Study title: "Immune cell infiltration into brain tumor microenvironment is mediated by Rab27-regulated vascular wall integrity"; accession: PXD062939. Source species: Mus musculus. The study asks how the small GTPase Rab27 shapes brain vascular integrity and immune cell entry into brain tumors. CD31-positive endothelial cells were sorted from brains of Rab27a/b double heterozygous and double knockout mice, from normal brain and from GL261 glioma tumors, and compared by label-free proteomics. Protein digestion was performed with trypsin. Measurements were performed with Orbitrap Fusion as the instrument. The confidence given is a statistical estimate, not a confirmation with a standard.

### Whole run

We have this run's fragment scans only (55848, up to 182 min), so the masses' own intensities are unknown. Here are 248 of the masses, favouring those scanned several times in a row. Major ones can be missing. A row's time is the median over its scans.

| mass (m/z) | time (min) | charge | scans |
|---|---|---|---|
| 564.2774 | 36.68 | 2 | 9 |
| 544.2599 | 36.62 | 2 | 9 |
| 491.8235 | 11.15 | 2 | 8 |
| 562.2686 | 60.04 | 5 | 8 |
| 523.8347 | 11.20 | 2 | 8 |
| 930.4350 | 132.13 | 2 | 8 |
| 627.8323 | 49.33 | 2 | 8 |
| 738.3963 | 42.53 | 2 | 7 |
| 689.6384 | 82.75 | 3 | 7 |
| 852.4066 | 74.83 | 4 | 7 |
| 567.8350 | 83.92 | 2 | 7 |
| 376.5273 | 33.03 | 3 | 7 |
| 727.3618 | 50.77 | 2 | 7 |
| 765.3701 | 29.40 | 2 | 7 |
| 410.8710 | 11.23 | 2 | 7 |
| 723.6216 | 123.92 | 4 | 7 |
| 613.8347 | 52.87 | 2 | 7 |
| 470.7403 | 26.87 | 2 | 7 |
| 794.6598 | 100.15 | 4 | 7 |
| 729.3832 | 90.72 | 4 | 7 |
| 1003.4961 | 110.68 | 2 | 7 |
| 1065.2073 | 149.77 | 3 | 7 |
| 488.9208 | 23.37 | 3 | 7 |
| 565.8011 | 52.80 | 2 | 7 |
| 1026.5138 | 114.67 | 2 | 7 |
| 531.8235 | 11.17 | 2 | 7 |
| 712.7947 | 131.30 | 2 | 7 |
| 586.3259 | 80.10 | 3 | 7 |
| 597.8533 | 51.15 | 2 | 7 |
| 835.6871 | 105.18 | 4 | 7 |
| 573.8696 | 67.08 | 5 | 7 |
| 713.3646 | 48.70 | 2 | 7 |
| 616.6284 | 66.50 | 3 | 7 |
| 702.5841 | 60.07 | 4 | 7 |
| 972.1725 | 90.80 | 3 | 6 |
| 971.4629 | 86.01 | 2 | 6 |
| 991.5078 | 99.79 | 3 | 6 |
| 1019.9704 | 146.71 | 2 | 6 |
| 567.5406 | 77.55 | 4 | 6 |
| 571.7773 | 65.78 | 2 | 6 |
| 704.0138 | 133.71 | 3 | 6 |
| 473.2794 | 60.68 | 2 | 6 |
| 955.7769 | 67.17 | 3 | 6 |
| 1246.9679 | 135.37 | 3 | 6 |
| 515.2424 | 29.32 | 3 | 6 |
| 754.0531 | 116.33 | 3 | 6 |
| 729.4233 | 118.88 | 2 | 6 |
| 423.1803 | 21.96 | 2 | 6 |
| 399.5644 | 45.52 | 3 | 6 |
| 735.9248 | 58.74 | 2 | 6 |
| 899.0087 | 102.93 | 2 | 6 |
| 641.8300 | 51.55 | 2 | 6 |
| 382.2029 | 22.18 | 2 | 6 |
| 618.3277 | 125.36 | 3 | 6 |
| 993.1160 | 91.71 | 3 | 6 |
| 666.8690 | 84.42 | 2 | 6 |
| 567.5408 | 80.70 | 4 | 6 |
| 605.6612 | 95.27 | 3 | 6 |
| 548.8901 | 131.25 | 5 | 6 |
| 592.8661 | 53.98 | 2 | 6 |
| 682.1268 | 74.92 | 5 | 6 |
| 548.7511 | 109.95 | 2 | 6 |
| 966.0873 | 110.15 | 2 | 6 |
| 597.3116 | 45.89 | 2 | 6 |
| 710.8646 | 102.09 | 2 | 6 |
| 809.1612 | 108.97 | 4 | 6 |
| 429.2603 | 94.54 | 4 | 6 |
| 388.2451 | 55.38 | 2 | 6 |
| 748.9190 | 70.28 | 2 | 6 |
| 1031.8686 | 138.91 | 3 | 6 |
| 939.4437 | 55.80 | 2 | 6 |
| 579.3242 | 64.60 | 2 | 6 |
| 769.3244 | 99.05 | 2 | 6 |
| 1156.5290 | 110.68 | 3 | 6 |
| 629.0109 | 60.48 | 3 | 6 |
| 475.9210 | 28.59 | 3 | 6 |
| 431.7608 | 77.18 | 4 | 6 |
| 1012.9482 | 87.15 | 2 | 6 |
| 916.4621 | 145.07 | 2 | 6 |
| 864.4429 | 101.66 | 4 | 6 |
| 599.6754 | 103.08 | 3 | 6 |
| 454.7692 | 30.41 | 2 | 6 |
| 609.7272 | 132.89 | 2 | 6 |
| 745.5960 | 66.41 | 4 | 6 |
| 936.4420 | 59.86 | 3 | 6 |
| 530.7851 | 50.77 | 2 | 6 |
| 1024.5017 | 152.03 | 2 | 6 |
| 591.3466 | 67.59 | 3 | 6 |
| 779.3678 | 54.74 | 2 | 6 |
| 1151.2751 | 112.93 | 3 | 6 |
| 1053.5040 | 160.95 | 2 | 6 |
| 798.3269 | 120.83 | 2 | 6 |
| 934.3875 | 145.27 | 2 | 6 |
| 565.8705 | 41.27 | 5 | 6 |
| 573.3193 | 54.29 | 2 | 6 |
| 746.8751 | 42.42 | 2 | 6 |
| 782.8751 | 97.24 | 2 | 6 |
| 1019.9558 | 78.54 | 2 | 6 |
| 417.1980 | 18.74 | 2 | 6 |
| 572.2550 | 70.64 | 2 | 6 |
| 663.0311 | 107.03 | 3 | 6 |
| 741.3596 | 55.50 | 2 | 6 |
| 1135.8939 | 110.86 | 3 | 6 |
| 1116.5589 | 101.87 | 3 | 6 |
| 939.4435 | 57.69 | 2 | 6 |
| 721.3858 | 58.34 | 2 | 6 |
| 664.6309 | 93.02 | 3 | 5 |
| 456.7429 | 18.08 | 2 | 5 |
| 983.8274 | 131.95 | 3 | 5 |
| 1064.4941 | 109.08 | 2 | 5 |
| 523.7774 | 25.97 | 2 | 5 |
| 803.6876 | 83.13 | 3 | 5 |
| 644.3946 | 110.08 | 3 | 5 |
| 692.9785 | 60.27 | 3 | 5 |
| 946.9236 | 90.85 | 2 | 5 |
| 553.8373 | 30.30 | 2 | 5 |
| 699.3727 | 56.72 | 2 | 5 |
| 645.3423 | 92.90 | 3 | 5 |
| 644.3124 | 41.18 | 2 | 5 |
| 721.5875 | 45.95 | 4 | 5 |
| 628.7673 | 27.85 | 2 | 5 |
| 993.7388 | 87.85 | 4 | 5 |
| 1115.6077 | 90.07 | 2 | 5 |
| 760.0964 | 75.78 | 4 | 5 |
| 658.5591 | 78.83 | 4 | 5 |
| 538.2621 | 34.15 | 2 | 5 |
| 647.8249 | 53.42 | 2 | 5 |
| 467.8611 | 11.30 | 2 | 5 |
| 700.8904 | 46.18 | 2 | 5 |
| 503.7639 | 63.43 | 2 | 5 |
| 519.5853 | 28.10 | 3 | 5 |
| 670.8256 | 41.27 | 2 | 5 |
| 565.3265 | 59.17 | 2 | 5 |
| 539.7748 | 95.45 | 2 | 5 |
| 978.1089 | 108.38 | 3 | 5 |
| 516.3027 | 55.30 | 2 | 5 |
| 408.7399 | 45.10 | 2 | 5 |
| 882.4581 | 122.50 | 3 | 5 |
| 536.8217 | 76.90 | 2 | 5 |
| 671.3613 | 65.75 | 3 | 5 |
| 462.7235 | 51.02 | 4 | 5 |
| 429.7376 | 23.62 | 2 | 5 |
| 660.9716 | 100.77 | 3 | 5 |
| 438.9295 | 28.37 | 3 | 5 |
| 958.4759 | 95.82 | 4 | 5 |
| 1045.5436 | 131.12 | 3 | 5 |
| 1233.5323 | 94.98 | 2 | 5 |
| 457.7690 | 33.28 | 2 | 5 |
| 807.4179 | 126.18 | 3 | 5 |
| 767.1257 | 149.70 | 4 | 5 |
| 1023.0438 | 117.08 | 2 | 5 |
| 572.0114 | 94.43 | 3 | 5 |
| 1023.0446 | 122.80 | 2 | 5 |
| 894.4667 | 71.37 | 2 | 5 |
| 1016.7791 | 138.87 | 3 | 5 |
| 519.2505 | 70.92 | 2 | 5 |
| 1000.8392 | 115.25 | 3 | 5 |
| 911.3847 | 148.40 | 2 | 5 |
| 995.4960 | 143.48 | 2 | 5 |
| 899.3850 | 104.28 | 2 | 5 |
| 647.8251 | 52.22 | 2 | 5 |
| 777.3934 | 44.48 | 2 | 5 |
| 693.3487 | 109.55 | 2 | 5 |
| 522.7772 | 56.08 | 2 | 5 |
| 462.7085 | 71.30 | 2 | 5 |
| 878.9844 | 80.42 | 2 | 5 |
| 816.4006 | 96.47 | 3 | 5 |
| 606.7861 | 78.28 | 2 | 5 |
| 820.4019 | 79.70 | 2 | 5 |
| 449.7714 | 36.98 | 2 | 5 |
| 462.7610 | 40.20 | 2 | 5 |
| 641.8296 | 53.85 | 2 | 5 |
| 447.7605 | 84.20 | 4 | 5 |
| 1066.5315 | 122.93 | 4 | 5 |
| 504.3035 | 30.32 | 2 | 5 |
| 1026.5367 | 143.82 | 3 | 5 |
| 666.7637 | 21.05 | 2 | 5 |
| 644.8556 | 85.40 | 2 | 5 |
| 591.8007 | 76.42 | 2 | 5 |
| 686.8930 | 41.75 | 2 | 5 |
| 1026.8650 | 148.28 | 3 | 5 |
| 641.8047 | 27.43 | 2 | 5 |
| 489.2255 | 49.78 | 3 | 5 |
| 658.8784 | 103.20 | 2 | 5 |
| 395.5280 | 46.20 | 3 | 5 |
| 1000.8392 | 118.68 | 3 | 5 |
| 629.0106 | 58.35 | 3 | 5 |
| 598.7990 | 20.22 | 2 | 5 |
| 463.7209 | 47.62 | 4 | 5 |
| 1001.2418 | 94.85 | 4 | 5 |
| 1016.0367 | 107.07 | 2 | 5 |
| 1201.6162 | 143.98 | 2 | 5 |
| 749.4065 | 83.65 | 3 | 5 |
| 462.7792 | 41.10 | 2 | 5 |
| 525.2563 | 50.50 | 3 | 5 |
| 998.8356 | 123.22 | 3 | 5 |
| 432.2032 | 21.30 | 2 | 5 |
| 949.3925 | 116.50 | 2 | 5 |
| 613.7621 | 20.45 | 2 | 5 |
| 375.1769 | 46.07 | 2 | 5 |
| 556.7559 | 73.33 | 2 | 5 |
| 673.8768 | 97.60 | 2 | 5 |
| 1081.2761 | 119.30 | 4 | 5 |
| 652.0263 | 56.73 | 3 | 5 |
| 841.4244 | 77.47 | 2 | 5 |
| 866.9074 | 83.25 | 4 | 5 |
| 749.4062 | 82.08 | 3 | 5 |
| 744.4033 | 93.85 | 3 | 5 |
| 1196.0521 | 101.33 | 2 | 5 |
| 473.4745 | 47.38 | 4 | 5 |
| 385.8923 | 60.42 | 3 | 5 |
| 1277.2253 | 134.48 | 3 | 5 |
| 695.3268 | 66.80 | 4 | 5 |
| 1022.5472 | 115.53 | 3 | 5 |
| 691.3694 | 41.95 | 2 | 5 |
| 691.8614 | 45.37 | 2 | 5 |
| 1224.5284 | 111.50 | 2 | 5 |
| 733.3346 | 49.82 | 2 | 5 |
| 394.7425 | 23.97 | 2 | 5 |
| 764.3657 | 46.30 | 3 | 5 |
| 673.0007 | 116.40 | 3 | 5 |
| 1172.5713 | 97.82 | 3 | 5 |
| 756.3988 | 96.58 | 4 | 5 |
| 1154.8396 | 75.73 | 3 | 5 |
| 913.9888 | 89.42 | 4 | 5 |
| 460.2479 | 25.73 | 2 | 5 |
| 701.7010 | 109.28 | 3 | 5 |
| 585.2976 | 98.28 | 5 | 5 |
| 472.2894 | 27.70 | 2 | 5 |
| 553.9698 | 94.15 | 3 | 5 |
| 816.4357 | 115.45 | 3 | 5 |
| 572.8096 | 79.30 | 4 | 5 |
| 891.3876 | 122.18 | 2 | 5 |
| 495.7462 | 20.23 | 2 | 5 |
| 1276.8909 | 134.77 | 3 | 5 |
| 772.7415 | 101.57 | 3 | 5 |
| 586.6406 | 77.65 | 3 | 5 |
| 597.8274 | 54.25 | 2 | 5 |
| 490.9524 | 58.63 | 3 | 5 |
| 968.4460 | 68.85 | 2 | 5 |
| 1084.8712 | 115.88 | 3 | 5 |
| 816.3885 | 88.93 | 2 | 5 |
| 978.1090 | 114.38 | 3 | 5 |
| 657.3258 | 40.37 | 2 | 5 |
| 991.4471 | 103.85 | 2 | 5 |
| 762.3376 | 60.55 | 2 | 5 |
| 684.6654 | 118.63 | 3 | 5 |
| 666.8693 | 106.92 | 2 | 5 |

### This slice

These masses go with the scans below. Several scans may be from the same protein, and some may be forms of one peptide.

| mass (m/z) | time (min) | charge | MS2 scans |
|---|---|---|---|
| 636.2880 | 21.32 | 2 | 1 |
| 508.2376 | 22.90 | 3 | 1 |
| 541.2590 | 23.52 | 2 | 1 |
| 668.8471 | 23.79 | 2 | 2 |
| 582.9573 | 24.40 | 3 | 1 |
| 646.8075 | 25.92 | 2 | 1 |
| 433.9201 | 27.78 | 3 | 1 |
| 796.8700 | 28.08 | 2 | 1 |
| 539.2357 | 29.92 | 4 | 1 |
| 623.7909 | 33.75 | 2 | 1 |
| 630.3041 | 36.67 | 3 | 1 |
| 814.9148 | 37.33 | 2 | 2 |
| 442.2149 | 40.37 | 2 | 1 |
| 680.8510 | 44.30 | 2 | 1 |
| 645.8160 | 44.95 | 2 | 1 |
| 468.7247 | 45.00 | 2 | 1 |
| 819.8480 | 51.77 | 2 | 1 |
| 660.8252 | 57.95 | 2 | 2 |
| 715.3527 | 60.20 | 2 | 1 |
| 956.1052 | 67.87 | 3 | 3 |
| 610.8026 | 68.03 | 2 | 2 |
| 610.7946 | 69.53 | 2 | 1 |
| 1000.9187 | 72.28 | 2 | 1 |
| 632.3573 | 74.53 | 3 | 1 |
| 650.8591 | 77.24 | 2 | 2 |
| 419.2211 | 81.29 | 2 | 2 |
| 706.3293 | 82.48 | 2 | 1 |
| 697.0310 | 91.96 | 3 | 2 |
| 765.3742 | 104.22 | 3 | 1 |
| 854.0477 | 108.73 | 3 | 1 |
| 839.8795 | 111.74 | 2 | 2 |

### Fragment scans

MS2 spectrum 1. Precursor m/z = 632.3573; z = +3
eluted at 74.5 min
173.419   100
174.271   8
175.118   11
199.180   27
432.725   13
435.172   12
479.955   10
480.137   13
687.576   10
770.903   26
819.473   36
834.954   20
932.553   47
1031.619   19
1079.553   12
Plausible peptides:
* IIKPC[+58.0055]NHVLSLSFPIR 0.90
From: Glutamate dehydrogenase 1, mitochondrial (Glud1, P26443)
Identified fragments:
* 175.118 = y1
* 199.180 = a2
* 432.725 = b7++
* 770.903 = y13++
* 819.473 = y7
* 834.954 = y14++
* 932.553 = y8
* 1031.619 = y9

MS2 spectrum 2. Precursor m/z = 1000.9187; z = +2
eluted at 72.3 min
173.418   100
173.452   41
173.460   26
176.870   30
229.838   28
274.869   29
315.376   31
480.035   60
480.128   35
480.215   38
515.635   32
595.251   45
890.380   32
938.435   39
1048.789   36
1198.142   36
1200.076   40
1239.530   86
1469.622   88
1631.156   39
Plausible peptides:
* SGNSWTEGDEVMLTC[+58.0055]SAR 0.60
* none of these 0.40
From: Basal cell adhesion molecule (Bcam, Q9R069), if the peptide is right
Identified fragments:
* 595.251 = y5
* 938.435 = y8
* 1239.530 = y11
* 1469.622 = y13

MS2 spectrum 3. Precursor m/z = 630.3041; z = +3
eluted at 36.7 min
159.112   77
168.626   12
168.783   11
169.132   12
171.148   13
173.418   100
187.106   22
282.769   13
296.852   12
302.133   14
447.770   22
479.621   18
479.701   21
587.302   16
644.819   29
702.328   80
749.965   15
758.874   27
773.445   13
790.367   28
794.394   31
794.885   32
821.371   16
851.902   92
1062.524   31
Plausible peptides:
* SVDALDDINRPGSTESGR 0.90
From: Lipolysis-stimulated lipoprotein receptor (Lsr, Q99KG5)
Identified fragments:
* 159.112 = a2
* 187.106 = b2
* 302.133 = b3
* 587.302 = y11++
* 644.819 = y12++
* 702.328 = y13++
* 758.874 = y14++
* 790.367 = y8
* 794.394 = y15++
* 851.902 = y16++

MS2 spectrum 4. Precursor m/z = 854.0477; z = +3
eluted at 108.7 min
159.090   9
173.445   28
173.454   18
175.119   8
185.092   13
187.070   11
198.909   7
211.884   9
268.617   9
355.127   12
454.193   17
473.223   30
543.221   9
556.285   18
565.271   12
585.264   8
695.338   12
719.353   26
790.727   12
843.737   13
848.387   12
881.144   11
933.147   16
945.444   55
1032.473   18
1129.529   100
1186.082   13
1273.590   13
Plausible peptides:
* EGDAVQLLC[+58.0055]QGDGSPSPEYSFFR 0.90
From: Basal cell adhesion molecule (Bcam, Q9R069)
Identified fragments:
* 175.119 = y1
* 185.092 = SP internal
* 187.070 = b2
* 355.127 = b4-H2O
* 454.193 = b5-H2O
* 473.223 = y7++
* 556.285 = y4
* 565.271 = y9++
* 695.338 = b7-H2O
* 719.353 = y5
* 848.387 = y6
* 945.444 = y7
* 1032.473 = y8
* 1129.529 = y9
* 1273.590 = y11

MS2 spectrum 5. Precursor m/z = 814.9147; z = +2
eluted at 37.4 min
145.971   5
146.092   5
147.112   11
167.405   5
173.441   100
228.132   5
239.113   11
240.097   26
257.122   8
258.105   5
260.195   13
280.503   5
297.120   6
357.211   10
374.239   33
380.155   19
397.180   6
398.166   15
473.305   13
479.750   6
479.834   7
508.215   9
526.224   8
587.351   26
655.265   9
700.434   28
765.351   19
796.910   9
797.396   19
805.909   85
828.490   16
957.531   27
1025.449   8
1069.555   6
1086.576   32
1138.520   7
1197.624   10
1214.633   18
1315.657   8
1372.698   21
Plausible peptides:
* QQGTQEEQLNVNLK 0.99
From: Basal cell adhesion molecule (Bcam, Q9R069)
Identified fragments:
* 147.112 = y1
* 228.132 = LN internal
* 239.113 = b2-H2O
* 240.097 = b2-NH3
* 257.122 = b2
* 258.105 = QE internal
* 260.195 = y2
* 297.120 = b3-NH3
* 357.211 = y3-NH3
* 374.239 = y3
* 397.180 = b4-H2O
* 398.166 = b4-NH3
* 473.305 = y4
* 526.224 = b5-NH3
* 587.351 = y5
* 655.265 = b6-NH3
* 700.434 = y6
* 805.909 = precursor-H2O++
* 828.490 = y7
* 957.531 = y8
* 1025.449 = b9-NH3
* 1069.555 = y9-NH3
* 1086.576 = y9
* 1138.520 = b10-H2O
* 1214.633 = y10
* 1372.698 = y12

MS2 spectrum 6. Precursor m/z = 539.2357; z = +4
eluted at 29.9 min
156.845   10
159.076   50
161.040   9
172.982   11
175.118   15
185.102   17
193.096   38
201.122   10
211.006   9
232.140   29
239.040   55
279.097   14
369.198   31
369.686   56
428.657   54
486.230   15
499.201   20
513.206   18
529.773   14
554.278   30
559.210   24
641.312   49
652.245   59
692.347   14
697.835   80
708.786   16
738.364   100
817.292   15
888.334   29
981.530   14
Plausible peptides:
* DANFHC[+58.0055]AAHYDLPSGQHGR 0.90
From: Basal cell adhesion molecule (Bcam, Q9R069)
Identified fragments:
* 159.076 = a2
* 175.118 = y1
* 185.102 = y3++
* 232.140 = y2
* 279.097 = YD internal
* 369.198 = y3
* 369.686 = y7++
* 513.206 = b9++
* 554.278 = y5
* 641.312 = y6
* 652.245 = b11++
* 708.786 = b12++
* 738.364 = y7
* 817.292 = b7
* 888.334 = b8

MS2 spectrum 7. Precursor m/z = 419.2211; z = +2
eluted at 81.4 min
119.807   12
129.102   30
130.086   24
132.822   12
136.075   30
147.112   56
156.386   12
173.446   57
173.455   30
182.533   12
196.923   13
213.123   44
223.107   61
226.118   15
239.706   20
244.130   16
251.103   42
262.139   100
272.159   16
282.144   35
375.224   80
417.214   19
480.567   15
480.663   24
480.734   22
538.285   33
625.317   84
Plausible peptides: none found

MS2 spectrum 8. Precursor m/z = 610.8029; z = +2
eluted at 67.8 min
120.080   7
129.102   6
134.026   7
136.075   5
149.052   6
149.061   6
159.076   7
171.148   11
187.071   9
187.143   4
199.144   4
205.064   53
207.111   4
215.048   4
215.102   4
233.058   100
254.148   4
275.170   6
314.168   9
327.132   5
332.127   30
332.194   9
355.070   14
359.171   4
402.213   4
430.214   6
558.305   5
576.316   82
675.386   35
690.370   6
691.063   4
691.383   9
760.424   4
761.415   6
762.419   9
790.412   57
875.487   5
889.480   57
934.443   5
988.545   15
Plausible peptides:
* C[+58.0055]AVVDVPFGGAK 0.90
From: Glutamate dehydrogenase 1, mitochondrial (Glud1, P26443)
Identified fragments:
* 120.080 = immonium F
* 129.102 = y1-H2O
* 134.026 = a1
* 171.148 = VV-CO internal
* 199.144 = VV internal
* 205.064 = a2
* 215.048 = b2-H2O
* 215.102 = VD internal
* 233.058 = b2
* 275.170 = y3
* 332.127 = b3
* 332.194 = y4
* 359.171 = PFGG internal
* 576.316 = y6
* 675.386 = y7
* 790.412 = y8
* 889.480 = y9
* 988.545 = y10

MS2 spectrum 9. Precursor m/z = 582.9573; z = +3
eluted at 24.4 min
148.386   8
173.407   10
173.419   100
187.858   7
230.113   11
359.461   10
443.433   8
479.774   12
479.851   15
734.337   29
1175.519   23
Plausible peptides:
* TQTLKPTQDPTEC[+58.0055]VK 0.60
* none of these 0.40
From: Solute carrier organic anion transporter family member 1A4 (Slco1a4, Q9EP96) (or a close relative), if the peptide is right
Identified fragments:
* 230.113 = b2
* 734.337 = y6
* 1175.519 = y10

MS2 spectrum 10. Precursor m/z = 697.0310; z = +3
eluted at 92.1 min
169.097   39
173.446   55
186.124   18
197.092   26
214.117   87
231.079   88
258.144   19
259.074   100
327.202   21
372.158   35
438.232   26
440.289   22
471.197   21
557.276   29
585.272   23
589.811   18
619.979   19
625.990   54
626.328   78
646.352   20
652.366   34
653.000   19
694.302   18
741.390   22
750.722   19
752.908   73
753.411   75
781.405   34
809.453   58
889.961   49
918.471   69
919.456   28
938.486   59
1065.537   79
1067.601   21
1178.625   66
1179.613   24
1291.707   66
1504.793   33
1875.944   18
Plausible peptides:
* VNPC[+58.0055]IGGVILFHETLYQK 0.90
From: Fructose-bisphosphate aldolase A (Aldoa, P05064)
Identified fragments:
* 186.124 = a2
* 197.092 = b2-NH3
* 214.117 = b2
* 231.079 = PC[+58.0055]-CO internal
* 258.144 = y2-NH3
* 259.074 = PC[+58.0055] internal
* 327.202 = IGGV internal
* 372.158 = PC[+58.0055]I internal
* 438.232 = y3
* 557.276 = a5
* 585.272 = b5
* 589.811 = y9++
* 625.990 = y16+++
* 626.328 = y16+++ M+1
* 646.352 = y10++
* 652.366 = y5
* 752.908 = y13++
* 753.411 = y13++ M+1
* 781.405 = y6
* 809.453 = y14++
* 889.961 = y15++
* 918.471 = y7
* 938.486 = y16++
* 1065.537 = y8
* 1178.625 = y9
* 1291.707 = y10
* 1504.793 = y13
* 1875.944 = y16

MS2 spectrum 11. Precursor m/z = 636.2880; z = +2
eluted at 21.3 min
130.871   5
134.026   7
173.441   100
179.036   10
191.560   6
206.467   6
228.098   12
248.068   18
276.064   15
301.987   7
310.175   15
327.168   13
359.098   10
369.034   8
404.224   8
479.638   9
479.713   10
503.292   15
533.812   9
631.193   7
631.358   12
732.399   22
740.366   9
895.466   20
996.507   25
Plausible peptides:
* NC[+58.0055]TYTQVQTR 0.90
From: Transcription elongation factor A protein 1 (Tcea1, P10711) (or a close relative)
Identified fragments:
* 248.068 = a2
* 276.064 = b2
* 359.098 = b3-H2O
* 404.224 = y3
* 503.292 = y4
* 631.358 = y5
* 732.399 = y6
* 895.466 = y7
* 996.507 = y8

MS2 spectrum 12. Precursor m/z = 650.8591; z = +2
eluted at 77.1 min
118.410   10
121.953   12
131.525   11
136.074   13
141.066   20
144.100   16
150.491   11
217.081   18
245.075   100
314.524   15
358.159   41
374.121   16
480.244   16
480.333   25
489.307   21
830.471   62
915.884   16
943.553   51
Plausible peptides:
* DLEIEVEGLRK 0.60
* none of these 0.40
From: Keratin, type I cytoskeletal 23 (Krt23, Q99PS0) (or a close relative), a common contaminant, if the peptide is right
Identified fragments:
* 358.159 = b3
* 830.471 = y7
* 943.553 = y8

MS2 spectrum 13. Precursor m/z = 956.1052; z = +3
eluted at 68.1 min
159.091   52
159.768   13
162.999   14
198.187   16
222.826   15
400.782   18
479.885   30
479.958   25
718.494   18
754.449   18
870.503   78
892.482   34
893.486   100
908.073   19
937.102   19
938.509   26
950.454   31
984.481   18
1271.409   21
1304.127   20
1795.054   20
Plausible peptides: unidentified

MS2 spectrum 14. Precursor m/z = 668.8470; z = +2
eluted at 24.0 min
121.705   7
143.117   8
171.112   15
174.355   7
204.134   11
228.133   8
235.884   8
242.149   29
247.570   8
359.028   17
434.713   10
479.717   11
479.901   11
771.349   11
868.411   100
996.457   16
Plausible peptides:
* VAAVQPPEEGPSR 0.90
From: Eukaryotic translation initiation factor 4B (Eif4b, Q8BGD9)
Identified fragments:
* 143.117 = a2
* 171.112 = b2
* 228.133 = VQ internal
* 242.149 = b3
* 434.713 = y8++
* 771.349 = y7
* 868.411 = y8
* 996.457 = y9

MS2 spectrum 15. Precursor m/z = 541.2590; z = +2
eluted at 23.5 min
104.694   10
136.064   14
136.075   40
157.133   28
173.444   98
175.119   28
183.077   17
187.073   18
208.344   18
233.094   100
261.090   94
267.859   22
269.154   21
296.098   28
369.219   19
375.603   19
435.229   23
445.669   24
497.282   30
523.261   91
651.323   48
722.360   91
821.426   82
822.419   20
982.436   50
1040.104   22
Plausible peptides:
* VC[+58.0055]VAQGYQR 0.90
From: Testican-2 (Spock2, Q9ER58)
Identified fragments:
* 136.075 = immonium Y
* 175.119 = y1
* 233.094 = a2
* 261.090 = b2
* 523.261 = y4
* 651.323 = y5
* 722.360 = y6
* 821.426 = y7
* 982.436 = y8

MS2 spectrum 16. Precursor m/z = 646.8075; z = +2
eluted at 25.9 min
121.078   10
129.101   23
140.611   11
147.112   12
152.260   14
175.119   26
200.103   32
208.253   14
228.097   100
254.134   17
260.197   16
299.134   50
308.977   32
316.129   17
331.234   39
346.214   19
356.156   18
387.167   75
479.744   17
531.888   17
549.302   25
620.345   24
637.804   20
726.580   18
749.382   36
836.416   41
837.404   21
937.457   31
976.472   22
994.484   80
Plausible peptides:
* [+27.9949]-AGAAGTSEATSSVR 0.90
From: Basal cell adhesion molecule (Bcam, Q9R069)
Identified fragments:
* 175.119 = y1
* 200.103 = a3
* 228.097 = b3
* 299.134 = b4
* 356.156 = b5
* 549.302 = y5
* 620.345 = y6
* 637.804 = precursor-H2O++
* 749.382 = y7
* 836.416 = y8
* 937.457 = y9
* 976.472 = y10-H2O
* 994.484 = y10

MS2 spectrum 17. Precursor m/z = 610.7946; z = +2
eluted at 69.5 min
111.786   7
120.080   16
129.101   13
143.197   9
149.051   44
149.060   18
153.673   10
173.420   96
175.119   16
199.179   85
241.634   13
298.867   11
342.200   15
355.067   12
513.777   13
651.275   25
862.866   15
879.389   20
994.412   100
Plausible peptides:
* LIDLDSC[+58.0055]IDR 0.90
From: Bis(5'-adenosyl)-triphosphatase enpp4 (Enpp4, Q8BTJ4)
Identified fragments:
* 175.119 = y1
* 199.179 = a2
* 342.200 = b3
* 651.275 = y5
* 879.389 = y7
* 994.412 = y8

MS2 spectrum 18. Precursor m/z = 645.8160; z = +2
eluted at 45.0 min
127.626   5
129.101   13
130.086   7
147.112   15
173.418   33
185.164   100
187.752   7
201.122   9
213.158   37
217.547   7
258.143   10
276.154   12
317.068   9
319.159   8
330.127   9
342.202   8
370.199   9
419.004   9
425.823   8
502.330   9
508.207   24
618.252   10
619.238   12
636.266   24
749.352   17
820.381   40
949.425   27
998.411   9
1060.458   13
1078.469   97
Plausible peptides:
* LVEEAIQC[+58.0055]AEK 0.90
From: Enoyl-CoA hydratase, mitochondrial (Echs1, Q8BH95)
Identified fragments:
* 129.101 = y1-H2O
* 130.086 = y1-NH3
* 147.112 = y1
* 185.164 = a2
* 213.158 = b2
* 258.143 = y2-H2O
* 276.154 = y2
* 330.127 = EEA internal
* 342.202 = b3
* 508.207 = y4
* 618.252 = y5-H2O
* 619.238 = y5-NH3
* 636.266 = y5
* 749.352 = y6
* 820.381 = y7
* 949.425 = y8
* 1060.458 = y9-H2O
* 1078.469 = y9

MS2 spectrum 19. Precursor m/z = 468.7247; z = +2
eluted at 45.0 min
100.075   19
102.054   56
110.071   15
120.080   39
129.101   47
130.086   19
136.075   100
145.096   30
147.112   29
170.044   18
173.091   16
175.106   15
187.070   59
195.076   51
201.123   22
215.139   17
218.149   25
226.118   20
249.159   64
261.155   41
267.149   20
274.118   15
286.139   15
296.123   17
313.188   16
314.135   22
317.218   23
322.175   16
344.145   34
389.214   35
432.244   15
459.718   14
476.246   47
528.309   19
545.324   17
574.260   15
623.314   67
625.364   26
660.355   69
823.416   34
Plausible peptides:
* [+27.9949]-VGEFSGANK 0.90
From: Thioredoxin (Txn, P10639)
Identified fragments:
* 100.075 = a1
* 102.054 = immonium E
* 120.080 = immonium F
* 129.101 = y1-H2O
* 130.086 = y1-NH3
* 147.112 = y1
* 261.155 = y2
* 286.139 = a3
* 296.123 = b3-H2O
* 314.135 = b3
* 389.214 = y4
* 459.718 = precursor-H2O++
* 476.246 = y5
* 623.314 = y6

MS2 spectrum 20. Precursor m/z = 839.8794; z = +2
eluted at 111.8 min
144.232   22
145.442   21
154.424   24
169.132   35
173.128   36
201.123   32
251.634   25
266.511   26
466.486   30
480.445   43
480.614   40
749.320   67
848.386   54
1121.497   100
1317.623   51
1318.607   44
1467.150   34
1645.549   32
Plausible peptides:
* SLC[+58.0055]PVSWVSAWDDR 0.90
From: Cytochrome c oxidase subunit 6B1 (Cox6b1, P56391)
Identified fragments:
* 173.128 = a2
* 201.123 = b2
* 749.320 = y6
* 848.386 = y7
* 1121.497 = y9
* 1317.623 = y11

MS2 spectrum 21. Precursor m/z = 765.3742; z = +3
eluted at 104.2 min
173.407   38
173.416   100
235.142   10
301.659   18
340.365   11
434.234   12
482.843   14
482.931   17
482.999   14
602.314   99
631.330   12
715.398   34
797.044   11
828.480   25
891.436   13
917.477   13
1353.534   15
Plausible peptides:
* VYEGSILEADC[+58.0055]DILIPAASEK 0.90
From: Glutamate dehydrogenase 1, mitochondrial (Glud1, P26443)
Identified fragments:
* 235.142 = a2
* 301.659 = y6++
* 602.314 = y6
* 715.398 = y7
* 828.480 = y8
* 891.436 = b8
* 1353.534 = b12

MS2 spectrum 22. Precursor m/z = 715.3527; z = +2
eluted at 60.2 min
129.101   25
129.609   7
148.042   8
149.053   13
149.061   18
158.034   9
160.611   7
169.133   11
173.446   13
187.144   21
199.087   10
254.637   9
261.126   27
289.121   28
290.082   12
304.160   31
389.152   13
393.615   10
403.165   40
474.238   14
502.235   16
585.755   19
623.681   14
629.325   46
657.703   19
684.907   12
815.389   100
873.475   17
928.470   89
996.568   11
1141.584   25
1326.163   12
Plausible peptides:
* [+27.9949]-IM[+15.9949]NVIGEPIDER 0.90
From: ATP synthase F(1) complex catalytic subunit beta, mitochondrial (Atp5f1b, P56480)
Identified fragments:
* 261.126 = a2
* 289.121 = b2
* 304.160 = y2
* 403.165 = b3
* 474.238 = a4
* 502.235 = b4
* 629.325 = y5
* 815.389 = y7
* 928.470 = y8
* 1141.584 = y10

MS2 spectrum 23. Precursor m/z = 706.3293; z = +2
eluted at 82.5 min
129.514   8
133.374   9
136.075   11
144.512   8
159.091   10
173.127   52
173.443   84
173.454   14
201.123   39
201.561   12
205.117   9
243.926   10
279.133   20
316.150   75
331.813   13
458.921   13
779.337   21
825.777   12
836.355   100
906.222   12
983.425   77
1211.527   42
Plausible peptides:
* SLDLFGC[+58.0055]EVTNR 0.90
From: Acidic leucine-rich nuclear phosphoprotein 32 family member B (Anp32b, Q9EST5)
Identified fragments:
* 173.127 = a2
* 201.123 = b2
* 316.150 = b3
* 779.337 = y6
* 836.355 = y7
* 983.425 = y8
* 1211.527 = y10

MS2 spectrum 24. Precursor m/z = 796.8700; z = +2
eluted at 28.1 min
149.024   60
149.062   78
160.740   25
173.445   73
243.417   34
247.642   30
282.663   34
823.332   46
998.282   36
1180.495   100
Plausible peptides:
* VDVVGATQGQAGSC[+58.0055]SR 0.60
* none of these 0.40
From: Eukaryotic translation initiation factor 4B (Eif4b, Q8BGD9), if the peptide is right
Identified fragments:
* 823.332 = y8
* 1180.495 = y12

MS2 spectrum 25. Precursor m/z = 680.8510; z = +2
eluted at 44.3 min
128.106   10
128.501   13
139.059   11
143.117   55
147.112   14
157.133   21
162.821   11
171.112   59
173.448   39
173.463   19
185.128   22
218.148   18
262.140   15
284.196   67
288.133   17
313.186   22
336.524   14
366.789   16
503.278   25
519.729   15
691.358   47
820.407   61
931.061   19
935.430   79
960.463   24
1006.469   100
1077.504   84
Plausible peptides:
* GILAADESTGS[+27.9949]IAK 0.80
* none of these 0.20
From: Fructose-bisphosphate aldolase A (Aldoa, P05064), if the peptide is right
Identified fragments:
* 143.117 = a2
* 147.112 = y1
* 157.133 = LA-CO internal
* 171.112 = b2
* 185.128 = LA internal
* 218.148 = y2
* 284.196 = b3
* 503.278 = y5
* 691.358 = y7
* 820.407 = y8
* 935.430 = y9
* 1006.469 = y10
* 1077.504 = y11

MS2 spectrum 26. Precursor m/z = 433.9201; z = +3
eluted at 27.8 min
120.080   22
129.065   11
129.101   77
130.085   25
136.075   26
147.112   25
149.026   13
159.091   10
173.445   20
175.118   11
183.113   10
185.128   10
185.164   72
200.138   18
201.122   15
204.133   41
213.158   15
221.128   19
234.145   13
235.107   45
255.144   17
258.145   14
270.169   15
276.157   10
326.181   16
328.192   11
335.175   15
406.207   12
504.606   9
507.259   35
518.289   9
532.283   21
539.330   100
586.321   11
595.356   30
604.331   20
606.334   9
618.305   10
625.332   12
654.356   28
Plausible peptides:
* KPIAGQVVTAMGK 0.99
From: Paxillin (Pxn, Q8VI36)
Identified fragments:
* 129.101 = y1-H2O
* 130.085 = y1-NH3
* 147.112 = y1
* 204.133 = y2
* 335.175 = y3
* 406.207 = y4
* 507.259 = y5
* 586.321 = y12++
* 595.356 = b6
* 606.334 = y6

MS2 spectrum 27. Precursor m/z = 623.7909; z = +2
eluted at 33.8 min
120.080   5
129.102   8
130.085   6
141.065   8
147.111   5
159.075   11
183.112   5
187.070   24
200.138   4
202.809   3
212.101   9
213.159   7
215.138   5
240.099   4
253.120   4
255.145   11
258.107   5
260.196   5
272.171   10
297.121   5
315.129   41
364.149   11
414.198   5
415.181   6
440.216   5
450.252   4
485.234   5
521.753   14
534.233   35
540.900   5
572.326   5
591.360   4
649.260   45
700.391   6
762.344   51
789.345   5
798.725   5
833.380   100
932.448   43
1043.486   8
Plausible peptides:
* GEQVALDC[+58.0055]TPR 0.90
From: Basal cell adhesion molecule (Bcam, Q9R069)
Identified fragments:
* 159.075 = a2
* 187.070 = b2
* 240.099 = EQ-H2O internal
* 255.145 = y2-NH3
* 258.107 = EQ internal
* 272.171 = y2
* 297.121 = b3-H2O
* 315.129 = b3
* 414.198 = b4
* 485.234 = b5
* 521.753 = y9-H2O++
* 534.233 = y4
* 649.260 = y5
* 762.344 = y6
* 833.380 = y7
* 932.448 = y8
* 1043.486 = y9-NH3

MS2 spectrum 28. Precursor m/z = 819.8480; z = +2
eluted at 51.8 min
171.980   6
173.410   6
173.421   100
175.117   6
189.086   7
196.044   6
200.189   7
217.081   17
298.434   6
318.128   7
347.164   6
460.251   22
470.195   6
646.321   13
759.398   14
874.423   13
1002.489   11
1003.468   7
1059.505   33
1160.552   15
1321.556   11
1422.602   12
Plausible peptides:
* SETC[+58.0055]TGQDLADLGDR 0.90
From: Testican-2 (Spock2, Q9ER58)
Identified fragments:
* 175.117 = y1
* 189.086 = a2
* 217.081 = b2
* 318.128 = b3
* 347.164 = y3
* 460.251 = y4
* 646.321 = y6
* 759.398 = y7
* 874.423 = y8
* 1002.489 = y9
* 1059.505 = y10
* 1160.552 = y11
* 1321.556 = y12
* 1422.602 = y13

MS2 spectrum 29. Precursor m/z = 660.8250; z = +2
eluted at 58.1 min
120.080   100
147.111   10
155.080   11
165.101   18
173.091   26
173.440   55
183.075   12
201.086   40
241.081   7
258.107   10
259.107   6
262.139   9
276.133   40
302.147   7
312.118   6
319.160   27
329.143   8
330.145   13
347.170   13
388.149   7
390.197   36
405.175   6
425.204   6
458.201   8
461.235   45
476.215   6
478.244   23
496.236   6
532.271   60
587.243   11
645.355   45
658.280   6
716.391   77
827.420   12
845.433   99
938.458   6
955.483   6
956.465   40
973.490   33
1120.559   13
Plausible peptides:
* EAFQEALAAAGDK 0.99
From: Thioredoxin (Txn, P10639)
Identified fragments:
* 120.080 = immonium F
* 147.111 = y1
* 173.091 = a2
* 183.075 = b2-H2O
* 201.086 = b2
* 258.107 = QE internal
* 262.139 = y2
* 276.133 = FQ internal
* 319.160 = y3
* 329.143 = QEA internal
* 330.145 = b3-H2O
* 347.170 = AFQ internal
* 390.197 = y4
* 405.175 = FQE internal
* 458.201 = b4-H2O
* 461.235 = y5
* 476.215 = b4
* 478.244 = y10-H2O++
* 532.271 = y6
* 587.243 = b5-H2O
* 645.355 = y7
* 658.280 = b6-H2O
* 716.391 = y8
* 827.420 = y9-H2O
* 845.433 = y9
* 955.483 = y10-H2O
* 956.465 = y10-NH3
* 973.490 = y10
* 1120.559 = y11

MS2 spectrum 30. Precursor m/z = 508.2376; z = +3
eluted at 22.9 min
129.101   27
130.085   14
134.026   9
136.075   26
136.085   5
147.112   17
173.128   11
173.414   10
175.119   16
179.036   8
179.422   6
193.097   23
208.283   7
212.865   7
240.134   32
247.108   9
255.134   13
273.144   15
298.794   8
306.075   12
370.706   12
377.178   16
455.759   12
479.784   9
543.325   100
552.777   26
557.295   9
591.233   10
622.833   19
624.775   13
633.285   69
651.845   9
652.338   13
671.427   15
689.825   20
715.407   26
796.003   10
Plausible peptides:
* GSLC[+58.0055]SGC[+58.0055]QKPITGR 0.90
From: Paxillin (Pxn, Q8VI36)
Identified fragments:
* 175.119 = y1
* 240.134 = b3-H2O
* 306.075 = C[+58.0055]SG internal
* 543.325 = y5
* 552.777 = y10++
* 624.775 = y11-NH3++
* 633.285 = y11++
* 671.427 = y6
* 689.825 = y12++

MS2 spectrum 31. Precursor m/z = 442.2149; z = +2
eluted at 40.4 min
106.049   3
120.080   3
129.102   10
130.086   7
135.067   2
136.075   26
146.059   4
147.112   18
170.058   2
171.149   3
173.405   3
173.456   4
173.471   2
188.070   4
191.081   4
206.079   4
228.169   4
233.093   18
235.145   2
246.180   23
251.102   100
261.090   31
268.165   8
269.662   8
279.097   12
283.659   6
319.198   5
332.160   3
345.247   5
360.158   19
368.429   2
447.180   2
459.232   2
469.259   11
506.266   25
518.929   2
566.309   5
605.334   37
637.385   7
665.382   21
Plausible peptides:
* DYVC[+58.0055]VVK 0.90
From: Basal cell adhesion molecule (Bcam, Q9R069)
Identified fragments:
* 129.102 = y1-H2O
* 130.086 = y1-NH3
* 136.075 = immonium Y
* 147.112 = y1
* 228.169 = y2-H2O
* 246.180 = y2
* 251.102 = a2
* 261.090 = b2-H2O
* 279.097 = b2
* 345.247 = y3
* 360.158 = b3-H2O
* 506.266 = y4
* 605.334 = y5

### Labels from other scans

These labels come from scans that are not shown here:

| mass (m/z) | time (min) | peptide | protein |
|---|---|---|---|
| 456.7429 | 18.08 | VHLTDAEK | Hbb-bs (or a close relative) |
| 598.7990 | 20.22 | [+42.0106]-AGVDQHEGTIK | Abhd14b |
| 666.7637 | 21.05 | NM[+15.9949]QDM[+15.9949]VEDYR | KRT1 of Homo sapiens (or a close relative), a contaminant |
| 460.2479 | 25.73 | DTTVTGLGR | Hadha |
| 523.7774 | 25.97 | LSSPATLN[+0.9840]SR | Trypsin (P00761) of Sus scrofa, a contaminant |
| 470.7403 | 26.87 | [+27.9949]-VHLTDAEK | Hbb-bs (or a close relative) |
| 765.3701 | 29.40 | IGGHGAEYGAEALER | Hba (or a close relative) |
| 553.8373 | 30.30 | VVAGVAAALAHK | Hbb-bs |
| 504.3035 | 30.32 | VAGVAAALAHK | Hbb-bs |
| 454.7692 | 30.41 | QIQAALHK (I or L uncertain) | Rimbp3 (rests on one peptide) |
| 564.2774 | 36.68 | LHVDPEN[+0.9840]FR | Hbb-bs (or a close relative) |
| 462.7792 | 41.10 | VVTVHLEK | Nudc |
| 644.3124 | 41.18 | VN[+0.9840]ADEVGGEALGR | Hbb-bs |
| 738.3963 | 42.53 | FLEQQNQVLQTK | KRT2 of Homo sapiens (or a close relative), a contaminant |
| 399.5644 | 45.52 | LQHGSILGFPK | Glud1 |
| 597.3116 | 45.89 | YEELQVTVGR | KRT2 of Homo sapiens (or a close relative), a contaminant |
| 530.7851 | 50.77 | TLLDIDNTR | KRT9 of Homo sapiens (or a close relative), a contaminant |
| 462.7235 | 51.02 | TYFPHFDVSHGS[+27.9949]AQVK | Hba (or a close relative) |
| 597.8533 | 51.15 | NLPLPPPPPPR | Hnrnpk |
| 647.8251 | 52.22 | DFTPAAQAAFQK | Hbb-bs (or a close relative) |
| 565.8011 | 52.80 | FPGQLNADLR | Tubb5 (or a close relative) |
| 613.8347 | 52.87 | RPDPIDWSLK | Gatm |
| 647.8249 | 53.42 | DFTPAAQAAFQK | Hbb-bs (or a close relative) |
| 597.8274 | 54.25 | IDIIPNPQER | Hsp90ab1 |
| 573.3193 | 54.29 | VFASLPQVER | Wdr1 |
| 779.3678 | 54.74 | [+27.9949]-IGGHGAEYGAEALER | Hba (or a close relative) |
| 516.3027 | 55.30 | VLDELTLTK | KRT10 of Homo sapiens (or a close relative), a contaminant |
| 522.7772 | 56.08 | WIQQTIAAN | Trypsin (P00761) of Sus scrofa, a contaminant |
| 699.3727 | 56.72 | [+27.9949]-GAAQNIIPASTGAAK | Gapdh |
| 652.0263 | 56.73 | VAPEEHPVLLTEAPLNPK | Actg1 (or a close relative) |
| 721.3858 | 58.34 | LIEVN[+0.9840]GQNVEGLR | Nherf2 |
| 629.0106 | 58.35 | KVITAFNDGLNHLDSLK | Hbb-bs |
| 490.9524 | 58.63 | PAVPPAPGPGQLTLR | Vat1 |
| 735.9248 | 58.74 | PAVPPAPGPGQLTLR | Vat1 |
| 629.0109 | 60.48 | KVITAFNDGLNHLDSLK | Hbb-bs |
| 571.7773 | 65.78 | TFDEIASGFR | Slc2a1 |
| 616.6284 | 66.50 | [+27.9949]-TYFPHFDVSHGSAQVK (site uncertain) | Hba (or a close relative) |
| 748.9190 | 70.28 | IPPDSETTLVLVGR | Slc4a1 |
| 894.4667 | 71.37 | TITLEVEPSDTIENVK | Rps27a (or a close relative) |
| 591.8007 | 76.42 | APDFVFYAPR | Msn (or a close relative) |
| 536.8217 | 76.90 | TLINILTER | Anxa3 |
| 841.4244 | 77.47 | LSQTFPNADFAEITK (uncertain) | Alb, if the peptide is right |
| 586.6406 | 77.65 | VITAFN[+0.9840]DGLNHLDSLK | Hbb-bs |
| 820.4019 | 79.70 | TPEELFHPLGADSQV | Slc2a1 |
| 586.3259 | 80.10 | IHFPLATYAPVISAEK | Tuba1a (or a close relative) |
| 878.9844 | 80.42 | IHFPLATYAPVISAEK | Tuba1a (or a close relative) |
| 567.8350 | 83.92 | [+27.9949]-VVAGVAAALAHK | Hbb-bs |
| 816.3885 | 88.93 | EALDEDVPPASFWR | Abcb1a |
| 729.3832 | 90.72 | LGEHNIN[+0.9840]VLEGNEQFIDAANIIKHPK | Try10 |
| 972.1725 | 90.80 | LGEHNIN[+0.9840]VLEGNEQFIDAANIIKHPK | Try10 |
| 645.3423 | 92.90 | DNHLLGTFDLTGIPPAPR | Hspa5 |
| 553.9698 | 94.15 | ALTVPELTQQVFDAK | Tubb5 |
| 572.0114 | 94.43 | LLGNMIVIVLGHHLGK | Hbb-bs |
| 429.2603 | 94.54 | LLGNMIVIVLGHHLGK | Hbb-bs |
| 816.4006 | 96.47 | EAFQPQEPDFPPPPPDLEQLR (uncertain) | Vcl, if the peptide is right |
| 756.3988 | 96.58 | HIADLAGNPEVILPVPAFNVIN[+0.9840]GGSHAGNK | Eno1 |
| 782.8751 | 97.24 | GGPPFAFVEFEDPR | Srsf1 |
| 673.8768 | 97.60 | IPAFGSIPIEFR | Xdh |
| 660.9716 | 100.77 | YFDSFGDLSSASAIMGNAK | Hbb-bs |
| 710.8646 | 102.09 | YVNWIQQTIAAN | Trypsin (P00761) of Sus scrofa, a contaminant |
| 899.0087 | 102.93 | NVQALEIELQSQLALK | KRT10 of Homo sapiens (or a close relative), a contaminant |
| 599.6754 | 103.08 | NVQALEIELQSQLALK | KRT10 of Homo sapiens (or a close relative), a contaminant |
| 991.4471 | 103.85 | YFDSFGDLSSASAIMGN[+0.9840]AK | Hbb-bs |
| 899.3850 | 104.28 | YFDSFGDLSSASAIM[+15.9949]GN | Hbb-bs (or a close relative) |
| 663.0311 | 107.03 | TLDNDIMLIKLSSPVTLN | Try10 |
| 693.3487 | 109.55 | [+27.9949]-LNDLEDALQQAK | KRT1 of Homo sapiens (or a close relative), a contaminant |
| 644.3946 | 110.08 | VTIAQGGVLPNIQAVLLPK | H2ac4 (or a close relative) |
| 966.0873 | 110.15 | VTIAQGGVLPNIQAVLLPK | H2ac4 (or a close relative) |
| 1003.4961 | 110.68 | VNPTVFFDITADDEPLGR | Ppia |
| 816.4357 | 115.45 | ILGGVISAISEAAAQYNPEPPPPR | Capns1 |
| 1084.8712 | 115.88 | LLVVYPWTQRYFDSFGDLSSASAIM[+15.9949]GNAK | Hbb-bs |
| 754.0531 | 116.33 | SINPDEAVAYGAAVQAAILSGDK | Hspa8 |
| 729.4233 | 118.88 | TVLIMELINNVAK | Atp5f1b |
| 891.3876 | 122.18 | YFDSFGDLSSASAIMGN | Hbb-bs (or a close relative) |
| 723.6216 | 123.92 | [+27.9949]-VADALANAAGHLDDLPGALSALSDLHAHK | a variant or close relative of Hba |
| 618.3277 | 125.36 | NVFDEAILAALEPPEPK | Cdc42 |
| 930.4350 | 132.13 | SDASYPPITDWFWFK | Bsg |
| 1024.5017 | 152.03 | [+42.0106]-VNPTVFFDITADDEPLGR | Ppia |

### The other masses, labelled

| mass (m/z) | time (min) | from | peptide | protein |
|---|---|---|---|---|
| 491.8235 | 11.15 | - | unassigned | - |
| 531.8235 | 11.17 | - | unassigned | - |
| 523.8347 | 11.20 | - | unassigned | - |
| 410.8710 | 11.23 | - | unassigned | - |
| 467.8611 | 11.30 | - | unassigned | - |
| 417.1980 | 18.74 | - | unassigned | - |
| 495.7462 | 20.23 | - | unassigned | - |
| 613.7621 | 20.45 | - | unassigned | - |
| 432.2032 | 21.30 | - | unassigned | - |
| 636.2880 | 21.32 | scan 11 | NC[+58.0055]TYTQVQTR | Tcea1 (or a close relative) |
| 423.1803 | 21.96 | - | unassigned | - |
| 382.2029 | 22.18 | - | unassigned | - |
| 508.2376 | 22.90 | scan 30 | GSLC[+58.0055]SGC[+58.0055]QKPITGR | Pxn |
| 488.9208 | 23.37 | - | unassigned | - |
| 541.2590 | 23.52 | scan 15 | VC[+58.0055]VAQGYQR | Spock2 |
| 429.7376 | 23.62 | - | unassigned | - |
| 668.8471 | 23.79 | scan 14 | VAAVQPPEEGPSR | Eif4b |
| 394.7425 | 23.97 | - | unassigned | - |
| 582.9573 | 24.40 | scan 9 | TQTLKPTQDPTEC[+58.0055]VK (uncertain) | Slco1a4 (or a close relative), if the peptide is right |
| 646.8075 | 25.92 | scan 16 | [+27.9949]-AGAAGTSEATSSVR | Bcam |
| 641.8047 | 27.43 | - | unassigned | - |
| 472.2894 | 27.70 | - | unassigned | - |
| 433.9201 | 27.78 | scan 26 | KPIAGQVVTAMGK | Pxn |
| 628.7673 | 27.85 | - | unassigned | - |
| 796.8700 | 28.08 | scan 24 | VDVVGATQGQAGSC[+58.0055]SR (uncertain) | Eif4b, if the peptide is right |
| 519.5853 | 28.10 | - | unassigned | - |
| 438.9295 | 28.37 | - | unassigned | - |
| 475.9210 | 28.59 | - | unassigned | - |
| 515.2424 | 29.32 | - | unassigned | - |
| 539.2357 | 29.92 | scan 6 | DANFHC[+58.0055]AAHYDLPSGQHGR | Bcam |
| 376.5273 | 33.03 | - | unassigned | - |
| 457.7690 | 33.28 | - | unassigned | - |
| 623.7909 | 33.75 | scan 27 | GEQVALDC[+58.0055]TPR | Bcam |
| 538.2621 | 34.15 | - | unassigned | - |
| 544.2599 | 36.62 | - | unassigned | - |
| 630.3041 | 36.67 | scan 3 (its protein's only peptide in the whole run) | SVDALDDINRPGSTESGR | Lsr (rests on one peptide) |
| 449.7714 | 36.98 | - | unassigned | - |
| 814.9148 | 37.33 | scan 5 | QQGTQEEQLNVNLK | Bcam |
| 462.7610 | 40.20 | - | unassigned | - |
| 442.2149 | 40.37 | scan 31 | DYVC[+58.0055]VVK | Bcam |
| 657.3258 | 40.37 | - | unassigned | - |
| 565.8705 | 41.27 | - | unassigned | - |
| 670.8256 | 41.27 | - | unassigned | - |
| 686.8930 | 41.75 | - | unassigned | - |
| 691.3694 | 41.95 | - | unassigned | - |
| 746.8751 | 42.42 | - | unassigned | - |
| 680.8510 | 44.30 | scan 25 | GILAADESTGS[+27.9949]IAK (uncertain) | Aldoa, if the peptide is right |
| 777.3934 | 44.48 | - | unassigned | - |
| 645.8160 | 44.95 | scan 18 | LVEEAIQC[+58.0055]AEK | Echs1 |
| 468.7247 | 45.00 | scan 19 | [+27.9949]-VGEFSGANK | Txn |
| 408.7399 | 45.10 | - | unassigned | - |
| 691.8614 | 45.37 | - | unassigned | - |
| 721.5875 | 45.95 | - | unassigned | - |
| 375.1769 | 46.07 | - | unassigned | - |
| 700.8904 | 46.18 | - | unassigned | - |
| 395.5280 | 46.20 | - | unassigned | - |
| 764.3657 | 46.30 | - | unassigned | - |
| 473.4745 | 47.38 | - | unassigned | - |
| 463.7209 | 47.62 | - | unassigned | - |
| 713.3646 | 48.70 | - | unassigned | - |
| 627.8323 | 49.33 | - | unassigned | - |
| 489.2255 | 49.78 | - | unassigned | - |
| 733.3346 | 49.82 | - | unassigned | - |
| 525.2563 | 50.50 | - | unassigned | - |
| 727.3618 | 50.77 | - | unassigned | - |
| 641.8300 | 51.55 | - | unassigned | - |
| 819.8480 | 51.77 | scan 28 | SETC[+58.0055]TGQDLADLGDR | Spock2 |
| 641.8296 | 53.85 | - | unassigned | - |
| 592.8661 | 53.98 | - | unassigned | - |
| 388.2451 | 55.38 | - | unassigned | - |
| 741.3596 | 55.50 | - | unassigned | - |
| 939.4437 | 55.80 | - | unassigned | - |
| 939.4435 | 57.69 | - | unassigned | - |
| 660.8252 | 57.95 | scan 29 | EAFQEALAAAGDK | Txn |
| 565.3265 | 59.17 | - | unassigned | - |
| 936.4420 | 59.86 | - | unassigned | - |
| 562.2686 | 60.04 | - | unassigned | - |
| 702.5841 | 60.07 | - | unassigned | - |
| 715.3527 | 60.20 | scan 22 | [+27.9949]-IM[+15.9949]NVIGEPIDER | Atp5f1b |
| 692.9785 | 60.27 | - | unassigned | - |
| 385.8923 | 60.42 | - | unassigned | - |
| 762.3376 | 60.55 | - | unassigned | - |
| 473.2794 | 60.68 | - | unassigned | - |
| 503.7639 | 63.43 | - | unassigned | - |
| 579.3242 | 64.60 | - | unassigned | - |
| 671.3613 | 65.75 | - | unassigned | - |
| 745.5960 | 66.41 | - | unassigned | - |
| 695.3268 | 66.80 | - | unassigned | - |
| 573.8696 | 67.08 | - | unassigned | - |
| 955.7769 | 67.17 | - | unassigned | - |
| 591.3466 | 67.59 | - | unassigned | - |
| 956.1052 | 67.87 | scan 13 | unassigned | - |
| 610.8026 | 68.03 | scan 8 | C[+58.0055]AVVDVPFGGAK | Glud1 |
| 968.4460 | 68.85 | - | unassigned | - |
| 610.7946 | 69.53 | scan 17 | LIDLDSC[+58.0055]IDR | Enpp4 |
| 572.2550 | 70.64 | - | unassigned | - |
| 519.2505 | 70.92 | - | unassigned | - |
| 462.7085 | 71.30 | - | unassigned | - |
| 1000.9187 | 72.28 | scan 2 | SGNSWTEGDEVMLTC[+58.0055]SAR (uncertain) | Bcam, if the peptide is right |
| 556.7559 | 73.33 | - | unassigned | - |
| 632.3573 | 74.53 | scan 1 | IIKPC[+58.0055]NHVLSLSFPIR | Glud1 |
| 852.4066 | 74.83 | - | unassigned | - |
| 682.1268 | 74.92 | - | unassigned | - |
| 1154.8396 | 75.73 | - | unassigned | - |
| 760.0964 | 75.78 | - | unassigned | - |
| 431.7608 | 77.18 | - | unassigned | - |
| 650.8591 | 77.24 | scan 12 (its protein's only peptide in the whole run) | DLEIEVEGLRK (uncertain) | Krt23 (or a close relative), a contaminant, if the peptide is right (rests on one peptide) |
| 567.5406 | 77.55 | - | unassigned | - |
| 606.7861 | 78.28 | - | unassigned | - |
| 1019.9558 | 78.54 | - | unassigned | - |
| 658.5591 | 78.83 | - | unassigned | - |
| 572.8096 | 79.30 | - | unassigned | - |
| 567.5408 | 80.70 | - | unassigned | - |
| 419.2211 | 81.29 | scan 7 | unassigned | - |
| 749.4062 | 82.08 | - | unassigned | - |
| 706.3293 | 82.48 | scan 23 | SLDLFGC[+58.0055]EVTNR | Anp32b |
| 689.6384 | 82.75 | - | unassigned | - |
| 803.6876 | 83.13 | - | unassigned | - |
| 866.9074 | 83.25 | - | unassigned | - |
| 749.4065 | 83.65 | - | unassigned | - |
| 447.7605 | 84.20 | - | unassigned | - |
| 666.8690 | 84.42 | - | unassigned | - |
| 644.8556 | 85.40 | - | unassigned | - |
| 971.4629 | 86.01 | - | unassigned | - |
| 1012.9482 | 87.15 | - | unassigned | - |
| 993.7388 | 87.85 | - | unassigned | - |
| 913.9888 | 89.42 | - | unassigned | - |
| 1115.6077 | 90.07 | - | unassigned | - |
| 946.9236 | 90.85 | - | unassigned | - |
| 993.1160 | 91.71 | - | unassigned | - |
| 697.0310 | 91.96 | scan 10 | VNPC[+58.0055]IGGVILFHETLYQK | Aldoa |
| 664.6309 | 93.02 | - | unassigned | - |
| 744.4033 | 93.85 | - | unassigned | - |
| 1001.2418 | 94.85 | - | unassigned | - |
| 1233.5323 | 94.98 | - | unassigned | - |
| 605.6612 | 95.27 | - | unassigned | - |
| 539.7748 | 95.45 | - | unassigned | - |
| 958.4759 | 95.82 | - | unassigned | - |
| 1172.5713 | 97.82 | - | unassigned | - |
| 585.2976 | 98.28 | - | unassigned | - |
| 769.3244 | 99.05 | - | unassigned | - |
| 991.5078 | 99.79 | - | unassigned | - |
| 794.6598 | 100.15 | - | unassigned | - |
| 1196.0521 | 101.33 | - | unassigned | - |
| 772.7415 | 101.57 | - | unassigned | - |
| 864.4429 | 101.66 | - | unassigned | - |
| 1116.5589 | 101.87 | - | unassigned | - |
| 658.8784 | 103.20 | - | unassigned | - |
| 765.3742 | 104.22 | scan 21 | VYEGSILEADC[+58.0055]DILIPAASEK | Glud1 |
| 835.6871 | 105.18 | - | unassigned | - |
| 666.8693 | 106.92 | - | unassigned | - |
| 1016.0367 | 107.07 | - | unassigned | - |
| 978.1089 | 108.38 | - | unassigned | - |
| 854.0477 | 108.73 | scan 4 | EGDAVQLLC[+58.0055]QGDGSPSPEYSFFR | Bcam |
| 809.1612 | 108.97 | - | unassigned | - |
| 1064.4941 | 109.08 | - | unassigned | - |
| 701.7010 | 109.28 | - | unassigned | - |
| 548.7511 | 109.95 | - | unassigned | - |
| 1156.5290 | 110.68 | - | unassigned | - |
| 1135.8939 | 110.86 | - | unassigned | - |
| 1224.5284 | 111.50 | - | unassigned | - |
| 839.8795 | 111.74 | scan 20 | SLC[+58.0055]PVSWVSAWDDR | Cox6b1 |
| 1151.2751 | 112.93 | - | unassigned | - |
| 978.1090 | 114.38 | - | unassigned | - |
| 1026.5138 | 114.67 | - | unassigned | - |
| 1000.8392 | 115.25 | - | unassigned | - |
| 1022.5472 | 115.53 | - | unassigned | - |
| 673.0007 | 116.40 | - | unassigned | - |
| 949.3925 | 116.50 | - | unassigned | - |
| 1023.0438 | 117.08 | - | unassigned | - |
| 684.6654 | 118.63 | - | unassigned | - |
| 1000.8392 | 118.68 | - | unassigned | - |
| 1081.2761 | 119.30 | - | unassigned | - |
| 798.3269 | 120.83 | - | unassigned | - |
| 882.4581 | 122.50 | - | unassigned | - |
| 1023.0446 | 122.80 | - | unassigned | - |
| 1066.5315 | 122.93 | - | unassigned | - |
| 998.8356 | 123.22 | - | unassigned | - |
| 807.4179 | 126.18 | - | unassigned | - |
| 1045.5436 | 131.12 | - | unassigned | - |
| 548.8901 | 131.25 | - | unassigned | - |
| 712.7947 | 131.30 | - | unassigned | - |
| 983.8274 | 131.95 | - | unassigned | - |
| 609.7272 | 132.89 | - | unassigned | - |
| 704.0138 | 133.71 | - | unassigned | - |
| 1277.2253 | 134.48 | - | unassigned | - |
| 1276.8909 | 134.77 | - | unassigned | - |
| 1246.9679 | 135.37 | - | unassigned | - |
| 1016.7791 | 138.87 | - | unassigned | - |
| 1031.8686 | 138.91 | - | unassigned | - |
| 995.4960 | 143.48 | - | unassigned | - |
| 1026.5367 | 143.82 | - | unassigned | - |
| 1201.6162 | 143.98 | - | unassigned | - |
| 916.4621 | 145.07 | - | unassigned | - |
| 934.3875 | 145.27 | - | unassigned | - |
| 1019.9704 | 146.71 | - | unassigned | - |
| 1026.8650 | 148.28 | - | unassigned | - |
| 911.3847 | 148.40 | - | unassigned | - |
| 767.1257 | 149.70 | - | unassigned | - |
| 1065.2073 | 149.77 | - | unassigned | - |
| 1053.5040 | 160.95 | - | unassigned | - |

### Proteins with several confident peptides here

- Scans 1, 8 and 21: 3 peptides of Glutamate dehydrogenase 1, mitochondrial (Glud1, P26443). These scans cover residues 108-123, 172-183 and 366-386 of its 558 residues.
- Scans 4, 5, 6, 16, 27 and 31: 6 peptides of Basal cell adhesion molecule (Bcam, Q9R069). These scans cover residues 40-50, 115-135, 225-243 and 276-312 of its 622 residues. Scan 2 may belong here too.
- Scans 15 and 28: 2 peptides of Testican-2 (Spock2, Q9ER58). These scans cover residues 100-108 and 196-210 of its 423 residues.
- Scans 19 and 29: 2 peptides of Thioredoxin (Txn, P10639). These scans cover residues 9-21 and 86-94 of its 105 residues.
- Scans 26 and 30: 2 peptides of Paxillin (Pxn, Q8VI36). These scans cover residues 363-375 and 532-545 of its 591 residues.